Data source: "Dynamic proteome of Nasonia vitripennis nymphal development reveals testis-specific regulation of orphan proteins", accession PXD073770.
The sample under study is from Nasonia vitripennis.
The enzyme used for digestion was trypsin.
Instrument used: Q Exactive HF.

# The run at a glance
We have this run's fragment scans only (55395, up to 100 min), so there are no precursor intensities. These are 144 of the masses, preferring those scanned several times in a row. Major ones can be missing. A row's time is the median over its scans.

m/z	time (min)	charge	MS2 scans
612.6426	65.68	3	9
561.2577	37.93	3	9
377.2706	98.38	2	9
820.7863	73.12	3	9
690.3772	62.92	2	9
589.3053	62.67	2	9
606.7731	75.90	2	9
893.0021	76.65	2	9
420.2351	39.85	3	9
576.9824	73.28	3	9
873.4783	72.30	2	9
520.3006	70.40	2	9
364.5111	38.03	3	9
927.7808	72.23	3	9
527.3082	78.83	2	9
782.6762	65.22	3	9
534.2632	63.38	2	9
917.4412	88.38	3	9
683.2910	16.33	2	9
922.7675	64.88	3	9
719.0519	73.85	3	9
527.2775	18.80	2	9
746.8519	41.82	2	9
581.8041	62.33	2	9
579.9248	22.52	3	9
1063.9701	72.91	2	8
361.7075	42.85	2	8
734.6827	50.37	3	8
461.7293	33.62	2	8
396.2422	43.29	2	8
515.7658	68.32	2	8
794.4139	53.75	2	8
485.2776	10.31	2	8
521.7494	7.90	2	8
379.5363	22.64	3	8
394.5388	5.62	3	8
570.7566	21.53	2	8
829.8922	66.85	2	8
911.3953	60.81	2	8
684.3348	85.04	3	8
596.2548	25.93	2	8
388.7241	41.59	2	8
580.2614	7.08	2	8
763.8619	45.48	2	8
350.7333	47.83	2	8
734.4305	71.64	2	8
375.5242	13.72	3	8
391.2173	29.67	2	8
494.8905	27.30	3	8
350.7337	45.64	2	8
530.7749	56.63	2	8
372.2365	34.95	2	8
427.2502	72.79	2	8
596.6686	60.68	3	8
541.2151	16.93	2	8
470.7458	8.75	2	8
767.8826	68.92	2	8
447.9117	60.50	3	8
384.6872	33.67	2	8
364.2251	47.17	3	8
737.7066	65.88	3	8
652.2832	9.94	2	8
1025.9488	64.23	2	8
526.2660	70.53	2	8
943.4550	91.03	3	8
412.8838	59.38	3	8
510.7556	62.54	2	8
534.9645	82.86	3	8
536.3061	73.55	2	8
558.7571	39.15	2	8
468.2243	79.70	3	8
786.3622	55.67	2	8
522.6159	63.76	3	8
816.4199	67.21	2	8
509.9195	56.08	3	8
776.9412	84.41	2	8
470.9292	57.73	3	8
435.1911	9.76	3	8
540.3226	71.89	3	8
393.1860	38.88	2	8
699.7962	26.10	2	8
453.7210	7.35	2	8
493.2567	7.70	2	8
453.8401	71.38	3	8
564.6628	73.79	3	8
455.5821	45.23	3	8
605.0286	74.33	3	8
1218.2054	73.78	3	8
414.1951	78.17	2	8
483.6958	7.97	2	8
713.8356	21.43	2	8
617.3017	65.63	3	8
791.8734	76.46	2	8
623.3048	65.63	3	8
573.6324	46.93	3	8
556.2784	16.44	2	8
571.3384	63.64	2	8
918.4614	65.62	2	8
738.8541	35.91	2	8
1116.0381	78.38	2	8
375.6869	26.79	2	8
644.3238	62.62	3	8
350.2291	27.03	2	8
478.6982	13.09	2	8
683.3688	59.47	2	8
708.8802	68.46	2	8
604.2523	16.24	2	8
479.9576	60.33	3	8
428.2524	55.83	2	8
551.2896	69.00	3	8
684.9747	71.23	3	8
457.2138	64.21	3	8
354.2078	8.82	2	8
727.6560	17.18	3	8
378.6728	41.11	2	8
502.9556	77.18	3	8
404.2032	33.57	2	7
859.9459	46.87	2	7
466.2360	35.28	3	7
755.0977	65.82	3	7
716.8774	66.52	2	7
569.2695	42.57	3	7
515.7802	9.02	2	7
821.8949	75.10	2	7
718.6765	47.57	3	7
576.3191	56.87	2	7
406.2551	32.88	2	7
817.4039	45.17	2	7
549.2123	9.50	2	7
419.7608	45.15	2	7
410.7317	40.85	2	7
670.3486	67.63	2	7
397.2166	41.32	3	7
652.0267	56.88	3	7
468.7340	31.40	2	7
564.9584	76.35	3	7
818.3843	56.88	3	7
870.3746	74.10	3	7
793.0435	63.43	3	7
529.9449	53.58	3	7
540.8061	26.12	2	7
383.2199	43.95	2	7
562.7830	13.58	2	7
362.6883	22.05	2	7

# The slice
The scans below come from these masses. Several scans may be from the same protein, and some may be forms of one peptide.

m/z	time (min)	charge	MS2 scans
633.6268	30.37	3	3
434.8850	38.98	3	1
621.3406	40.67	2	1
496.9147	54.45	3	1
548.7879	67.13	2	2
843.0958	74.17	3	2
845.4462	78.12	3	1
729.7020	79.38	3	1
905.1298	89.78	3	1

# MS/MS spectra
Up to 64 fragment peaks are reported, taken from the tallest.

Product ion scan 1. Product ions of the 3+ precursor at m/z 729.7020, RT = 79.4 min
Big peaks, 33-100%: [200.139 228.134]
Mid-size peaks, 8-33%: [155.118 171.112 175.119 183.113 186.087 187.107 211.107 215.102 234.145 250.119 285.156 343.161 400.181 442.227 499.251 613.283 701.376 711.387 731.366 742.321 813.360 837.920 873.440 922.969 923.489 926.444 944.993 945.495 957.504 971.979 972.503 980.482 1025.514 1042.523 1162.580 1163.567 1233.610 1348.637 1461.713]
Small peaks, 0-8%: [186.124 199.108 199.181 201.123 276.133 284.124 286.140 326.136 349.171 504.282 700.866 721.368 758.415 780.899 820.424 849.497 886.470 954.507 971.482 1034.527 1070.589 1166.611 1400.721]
Fragment annotation: internal-VA 171.112, internal-AN 186.087, internal-DV-CO 187.107, a2+ 200.139, b2-NH3+ 211.107, internal-DV 215.102, b2+ 228.134, y2+ 234.145, internal-VAN 285.156, internal-DVA 286.140, b3-NH3+ 326.136, b3+ 343.161, y3+ 349.171, internal-DVAN 400.181, b4+ 442.227, y5+ 613.283, y13++ 731.366, y6+ 742.321, y14++ 780.899, y7+ 813.360, y15++ 837.920, y16++ 873.440, y17++ 922.969, y8+ 926.444, y18-H2O++ 971.482, y18-NH3++ 971.979, y18++ 980.482, b10+ 1025.514, b11+ 1162.580, y11+ 1233.610, y12+ 1348.637, y13+ 1461.713
Ranked matches:
1. NLDVANVIDAHVLAETYDSK, probability 99%

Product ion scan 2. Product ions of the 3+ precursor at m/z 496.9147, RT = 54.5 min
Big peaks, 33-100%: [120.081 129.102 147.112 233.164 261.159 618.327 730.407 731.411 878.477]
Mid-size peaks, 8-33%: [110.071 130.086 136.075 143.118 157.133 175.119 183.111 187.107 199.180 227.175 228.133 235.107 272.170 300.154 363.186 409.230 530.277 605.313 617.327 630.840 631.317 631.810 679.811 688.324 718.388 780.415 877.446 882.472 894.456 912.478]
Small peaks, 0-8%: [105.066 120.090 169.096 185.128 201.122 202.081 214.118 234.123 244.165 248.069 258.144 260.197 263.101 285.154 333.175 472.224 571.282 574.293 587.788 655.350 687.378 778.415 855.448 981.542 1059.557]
Fragment annotation: immonium H 110.071, immonium F 120.081, y1-H2O+ 129.102, y1-NH3+ 130.086, y1+ 147.112, b2+ 228.133, y2-H2O+ 258.144, y3+ 363.186, y9++ 530.277, y10++ 587.788, y5+ 605.313, y12-NH3++ 679.811, y12++ 688.324, y6+ 718.388, y7+ 855.448, y8-H2O+ 894.456, y8+ 912.478, y9+ 1059.557
Ranked matches:
1. INSDFGHLLESEK, probability 99%

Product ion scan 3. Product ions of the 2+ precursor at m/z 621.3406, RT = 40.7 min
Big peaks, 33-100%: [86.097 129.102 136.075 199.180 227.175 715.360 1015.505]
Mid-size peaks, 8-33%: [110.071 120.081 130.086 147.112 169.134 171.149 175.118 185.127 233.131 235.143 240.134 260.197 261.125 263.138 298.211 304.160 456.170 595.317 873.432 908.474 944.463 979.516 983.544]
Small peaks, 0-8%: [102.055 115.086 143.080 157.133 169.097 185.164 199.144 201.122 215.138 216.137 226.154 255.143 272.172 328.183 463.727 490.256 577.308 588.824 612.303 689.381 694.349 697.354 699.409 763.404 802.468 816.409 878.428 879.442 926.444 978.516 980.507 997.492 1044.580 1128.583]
Fragment annotation: immonium L/I 86.097, internal-AA-CO 115.086, y1-H2O+ 129.102, y1-NH3+ 130.086, internal-AA 143.080, y1+ 147.112, internal-LA-CO 157.133, internal-LA 185.127, a2+ 199.180, b2+ 227.175, y2+ 260.197, b3+ 298.211, internal-PQDD 456.170, y9-H2O++ 463.727, y4+ 490.256, y6-H2O+ 697.354, y6+ 715.360, y7+ 816.409, y8+ 873.432, y9-H2O+ 926.444, y9+ 944.463, y10-H2O+ 997.492, y10+ 1015.505, y11+ 1128.583
Ranked matches:
1. ILAAGTPQDDLK, probability 99%

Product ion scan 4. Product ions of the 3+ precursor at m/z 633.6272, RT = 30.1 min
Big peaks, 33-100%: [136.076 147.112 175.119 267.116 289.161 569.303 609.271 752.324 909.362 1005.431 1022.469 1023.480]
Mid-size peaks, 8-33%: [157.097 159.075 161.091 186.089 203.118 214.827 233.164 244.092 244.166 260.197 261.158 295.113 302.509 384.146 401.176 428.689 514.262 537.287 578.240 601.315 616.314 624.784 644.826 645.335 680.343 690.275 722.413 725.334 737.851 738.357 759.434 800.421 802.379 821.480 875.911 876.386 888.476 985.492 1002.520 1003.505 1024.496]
Fragment annotation: y1+ 147.112, y2+ 260.197, a2+ 267.116, b2+ 295.113, y9++ 537.287, y11++ 601.315, y12++ 644.826, y13++ 680.343, b7-CH4SO+ 690.275, y14++ 737.851, y14++ isotope 738.357, y6+ 759.434, y15++ 802.379, y16++ 875.911, b16++ 876.386, y7+ 888.476, y8-NH3+ 985.492, y8+ 1002.520
Ranked matches:
1. M(+15.99)FEDASGAANEEQNKLK isolated at M+1, probability 99%

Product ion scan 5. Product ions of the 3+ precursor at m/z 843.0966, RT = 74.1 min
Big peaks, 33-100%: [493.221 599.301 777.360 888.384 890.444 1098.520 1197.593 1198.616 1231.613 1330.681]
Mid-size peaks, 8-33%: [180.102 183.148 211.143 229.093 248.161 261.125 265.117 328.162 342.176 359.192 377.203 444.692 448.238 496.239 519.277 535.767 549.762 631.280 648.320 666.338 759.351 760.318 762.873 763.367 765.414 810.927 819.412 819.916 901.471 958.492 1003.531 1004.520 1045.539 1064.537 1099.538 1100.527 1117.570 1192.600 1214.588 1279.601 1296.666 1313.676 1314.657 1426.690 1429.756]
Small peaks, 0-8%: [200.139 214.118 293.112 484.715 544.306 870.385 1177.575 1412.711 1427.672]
Fragment annotation: y3-H2O++ 180.102, internal-PL-CO 183.148, internal-PL 211.143, internal-VN 214.118, internal-NN 229.093, y2+ 248.161, internal-YE-CO 265.117, internal-YE 293.112, internal-VNN 328.162, internal-NNL 342.176, y3-H2O+ 359.192, y3+ 377.203, b7++ 444.692, y4+ 448.238, b8-NH3++ 484.715, b8++ 493.221, y5+ 519.277, b9++ 549.762, b10++ 599.301, b5+ 631.280, y6+ 648.320, y7-H2O+ 759.351, b6+ 760.318, b13++ 762.873, y7+ 777.360, b14++ 819.412, b14++ isotope 819.916, b7-H2O+ 870.385, b7+ 888.384, y8+ 890.444, y9+ 1003.531, b9+ 1098.520, y10-NH3+ 1100.527, y10+ 1117.570, b10+ 1197.593, y11-NH3+ 1214.588, y11+ 1231.613, b11+ 1296.666, y12-NH3+ 1313.676, y12+ 1330.681, y13-NH3+ 1412.711, y13+ 1429.756
Ranked matches:
1. TTQHYEQPLVVNNLIEEAAETK, probability 99%
Looks chimeric with: IM(+15.99)FSFSGPAASELSAR/2 at m/z 843.91, with b2+ 261.125, y9+ 901.471, y10+ 958.492, y12+ 1192.600, y14+ 1426.690

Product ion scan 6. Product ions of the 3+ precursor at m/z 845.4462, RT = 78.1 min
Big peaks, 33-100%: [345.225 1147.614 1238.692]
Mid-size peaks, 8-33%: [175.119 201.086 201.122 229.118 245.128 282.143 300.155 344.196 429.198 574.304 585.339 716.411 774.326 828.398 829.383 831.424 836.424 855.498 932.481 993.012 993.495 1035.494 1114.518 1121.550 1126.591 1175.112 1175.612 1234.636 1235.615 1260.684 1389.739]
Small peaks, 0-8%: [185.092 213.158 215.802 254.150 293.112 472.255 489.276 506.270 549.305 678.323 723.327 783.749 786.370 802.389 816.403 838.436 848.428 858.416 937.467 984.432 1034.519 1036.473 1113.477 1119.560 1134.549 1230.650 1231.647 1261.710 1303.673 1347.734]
Fragment annotation: no ion series assigned
Ranked matches: unassigned
Seems to contain ions of: EAVELPLTHFELYK/2 at m/z 844.95, with b2+ 201.086, b3+ 300.155, b4+ 429.198, y6+ 836.424, y9+ 1147.614, y11+ 1389.739

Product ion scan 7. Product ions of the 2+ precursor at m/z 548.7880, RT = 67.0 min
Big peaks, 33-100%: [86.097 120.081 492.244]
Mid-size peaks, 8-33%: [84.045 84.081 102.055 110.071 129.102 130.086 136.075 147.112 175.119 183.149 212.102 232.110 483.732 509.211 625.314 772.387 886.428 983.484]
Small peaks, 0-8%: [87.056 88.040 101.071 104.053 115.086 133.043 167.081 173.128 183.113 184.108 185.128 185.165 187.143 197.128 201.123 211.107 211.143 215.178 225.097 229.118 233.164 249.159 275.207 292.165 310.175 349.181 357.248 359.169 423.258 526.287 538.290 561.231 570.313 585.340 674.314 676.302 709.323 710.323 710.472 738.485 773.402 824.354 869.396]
Fragment annotation: immonium K-NH3 84.081, immonium L/I 86.097, immonium N 87.056, immonium D 88.040, immonium F 120.081, y1-H2O+ 129.102, y1-NH3+ 130.086, immonium Y 136.075, y1+ 147.112, a2+ 183.149, internal-PN-CO 184.108, internal-DL-CO 201.123, b2+ 211.143, internal-PN 212.102, internal-DL 229.118, y2-H2O+ 292.165, y2+ 310.175, internal-PNF 359.169, y3+ 423.258, y8-NH3++ 483.732, y8++ 492.244, y4+ 538.290, internal-PNFSD 561.231, y5+ 625.314, b6+ 674.314, y6+ 772.387, y7-NH3+ 869.396, y7+ 886.428, y8+ 983.484
Ranked matches:
1. IPNFSDLYK, probability 99%

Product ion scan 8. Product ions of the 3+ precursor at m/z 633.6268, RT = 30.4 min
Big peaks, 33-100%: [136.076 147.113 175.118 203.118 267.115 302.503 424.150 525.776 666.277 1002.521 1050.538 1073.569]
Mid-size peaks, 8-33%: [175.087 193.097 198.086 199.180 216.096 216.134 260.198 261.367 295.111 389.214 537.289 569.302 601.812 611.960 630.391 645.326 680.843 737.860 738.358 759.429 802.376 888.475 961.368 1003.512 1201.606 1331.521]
Fragment annotation: y1+ 147.113, internal-ASG-H2O 198.086, internal-ASG 216.096, y2+ 260.198, a2+ 267.115, b2+ 295.111, b3+ 424.150, y9++ 537.289, parent-CH4SO+++ 611.960, y5+ 630.391, y14++ 737.860, y14++ isotope 738.358, y6+ 759.429, y15++ 802.376, y7+ 888.475, y8+ 1002.521, y9+ 1073.569, y11+ 1201.606
Ranked matches:
1. M(+15.99)FEDASGAANEEQNKLK isolated at M+1, probability 99%

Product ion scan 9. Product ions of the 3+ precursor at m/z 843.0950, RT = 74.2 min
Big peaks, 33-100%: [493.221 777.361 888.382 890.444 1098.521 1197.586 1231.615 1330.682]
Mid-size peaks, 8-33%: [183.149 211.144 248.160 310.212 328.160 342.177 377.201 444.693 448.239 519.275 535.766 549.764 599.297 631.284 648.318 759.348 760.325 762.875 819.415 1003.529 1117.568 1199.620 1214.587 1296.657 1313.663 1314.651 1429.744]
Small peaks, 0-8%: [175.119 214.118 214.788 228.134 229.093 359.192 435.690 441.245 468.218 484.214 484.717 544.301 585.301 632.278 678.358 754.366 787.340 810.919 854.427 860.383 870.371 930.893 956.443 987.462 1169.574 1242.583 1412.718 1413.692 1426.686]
Same precursor as scan 5 and at about the same time. Shared peaks include that scan's y6+, y7+, y8+, y9+, y10+, y11+, y12+ and y13+.
Fragment annotation: internal-PL-CO 183.149, internal-PL 211.144, internal-VN 214.118, internal-NL 228.134, internal-NN 229.093, y2+ 248.160, internal-PLV 310.212, internal-VNN 328.160, internal-NNL 342.177, y3-H2O+ 359.192, y3+ 377.201, b7-H2O++ 435.690, internal-VNNL 441.245, b7++ 444.693, y4+ 448.239, b4+ 468.218, b8-H2O++ 484.214, b8++ 493.221, y5+ 519.275, b9++ 549.764, b10++ 599.297, b5+ 631.284, y6+ 648.318, b13-NH3++ 754.366, y7-H2O+ 759.348, b6+ 760.325, b13++ 762.875, y7+ 777.361, b14++ 819.415, a7+ 860.383, b7-H2O+ 870.371, b7+ 888.382, y8+ 890.444, y9+ 1003.529, b9+ 1098.521, y10+ 1117.568, b10+ 1197.586, y11-NH3+ 1214.587, y11+ 1231.615, b11+ 1296.657, y12-NH3+ 1313.663, y12+ 1330.682, y13-NH3+ 1412.718, y13+ 1429.744
Ranked matches:
1. TTQHYEQPLVVNNLIEEAAETK, probability 99%

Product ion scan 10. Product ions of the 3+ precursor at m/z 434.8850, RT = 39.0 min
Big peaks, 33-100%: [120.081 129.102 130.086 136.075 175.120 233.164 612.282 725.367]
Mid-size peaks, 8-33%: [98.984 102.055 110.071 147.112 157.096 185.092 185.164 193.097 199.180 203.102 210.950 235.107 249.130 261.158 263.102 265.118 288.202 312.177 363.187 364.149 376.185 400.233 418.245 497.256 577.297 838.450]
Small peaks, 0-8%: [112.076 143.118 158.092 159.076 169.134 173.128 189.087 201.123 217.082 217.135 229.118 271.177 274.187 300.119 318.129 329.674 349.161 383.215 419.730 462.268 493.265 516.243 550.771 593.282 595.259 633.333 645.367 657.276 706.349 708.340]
Fragment annotation: immonium H 110.071, immonium F 120.081, y1-NH3+ 158.092, y1+ 175.120, b2-H2O+ 185.092, internal-TD-CO 189.087, internal-ID-CO 201.123, b2+ 203.102, internal-TD 217.082, internal-ID 229.118, internal-FI-CO 233.164, internal-DF-CO 235.107, y4++ 249.130, internal-FI 261.158, internal-DF 263.102, b3-H2O+ 300.119, y2+ 312.177, b3+ 318.129, y6++ 363.187, internal-TDF 364.149, internal-DFI 376.185, y3+ 383.215, y7++ 419.730, y8++ 493.265, y4+ 497.256, y9++ 550.771, y5-NH3+ 595.259, y5+ 612.282, y6-NH3+ 708.340, y6+ 725.367, y7+ 838.450
Ranked matches:
1. TTDFIIDNAHR, probability 99%

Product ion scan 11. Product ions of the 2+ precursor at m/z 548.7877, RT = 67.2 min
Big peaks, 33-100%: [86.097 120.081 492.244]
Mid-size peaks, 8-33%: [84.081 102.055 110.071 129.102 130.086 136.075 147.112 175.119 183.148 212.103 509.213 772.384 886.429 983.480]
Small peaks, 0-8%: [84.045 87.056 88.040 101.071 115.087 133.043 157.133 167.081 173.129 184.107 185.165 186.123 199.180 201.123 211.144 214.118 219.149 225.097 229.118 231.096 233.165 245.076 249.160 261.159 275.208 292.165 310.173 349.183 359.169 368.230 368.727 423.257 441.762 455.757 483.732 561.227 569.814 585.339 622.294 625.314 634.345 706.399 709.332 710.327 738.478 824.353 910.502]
The same precursor as scan 7 and at about the same time. The peaks in common include scan 7's y1+, y2+, y3+, y5+, y6+, y7+, y8+ and y8++.
Fragment annotation: immonium K-NH3 84.081, immonium L/I 86.097, immonium N 87.056, immonium D 88.040, immonium F 120.081, y1-H2O+ 129.102, y1-NH3+ 130.086, immonium Y 136.075, y1+ 147.112, a2+ 183.148, internal-PN-CO 184.107, internal-DL-CO 201.123, b2+ 211.144, internal-PN 212.103, internal-DL 229.118, y2-H2O+ 292.165, y2+ 310.173, internal-PNF 359.169, y3+ 423.257, y8-NH3++ 483.732, y8++ 492.244, internal-PNFSD 561.227, y5+ 625.314, y6+ 772.384, y7+ 886.429, y8+ 983.480
Ranked matches:
1. IPNFSDLYK, probability 99%

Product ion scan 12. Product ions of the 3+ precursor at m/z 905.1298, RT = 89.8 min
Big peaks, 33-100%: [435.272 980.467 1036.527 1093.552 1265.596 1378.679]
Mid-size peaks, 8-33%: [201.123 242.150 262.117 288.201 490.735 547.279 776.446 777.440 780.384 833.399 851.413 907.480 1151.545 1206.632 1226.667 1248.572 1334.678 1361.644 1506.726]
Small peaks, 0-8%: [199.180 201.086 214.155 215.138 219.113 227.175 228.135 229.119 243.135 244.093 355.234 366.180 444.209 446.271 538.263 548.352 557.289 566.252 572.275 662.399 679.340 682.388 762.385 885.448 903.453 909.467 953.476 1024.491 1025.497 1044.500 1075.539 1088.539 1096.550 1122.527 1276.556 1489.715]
Fragment annotation: no ion series assigned
Ranked matches: unidentified

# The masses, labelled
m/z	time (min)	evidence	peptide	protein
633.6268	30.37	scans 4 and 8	M(+15.99)FEDASGAANEEQNKLK isolated at M+1	BTB domain-containing protein (A0A7M7HIH2)
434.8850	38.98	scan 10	TTDFIIDNAHR	BTB domain-containing protein (A0A7M7HIH2)
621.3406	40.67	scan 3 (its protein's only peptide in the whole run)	ILAAGTPQDDLK	MalT-like TPR region domain-containing protein (A0A7M7IQW7) (rests on one peptide)
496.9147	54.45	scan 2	INSDFGHLLESEK	BTB domain-containing protein (A0A7M7HIH2)
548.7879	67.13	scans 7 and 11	IPNFSDLYK	BTB domain-containing protein (A0A7M7HIH2)
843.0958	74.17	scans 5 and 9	TTQHYEQPLVVNNLIEEAAETK	BTB domain-containing protein (A0A7M7HIH2)
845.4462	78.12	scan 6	unassigned	-
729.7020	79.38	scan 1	NLDVANVIDAHVLAETYDSK	BTB domain-containing protein (A0A7M7HIH2)
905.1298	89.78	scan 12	unassigned	-

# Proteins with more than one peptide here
- Scans 1, 2, 4, 5, 7, 8, 9, 10 and 11: 6 peptides of BTB domain-containing protein (A0A7M7HIH2). These scans cover residues 196-217, 233-241, 375-387, 417-433, 487-506 and 512-522 of its 563 residues.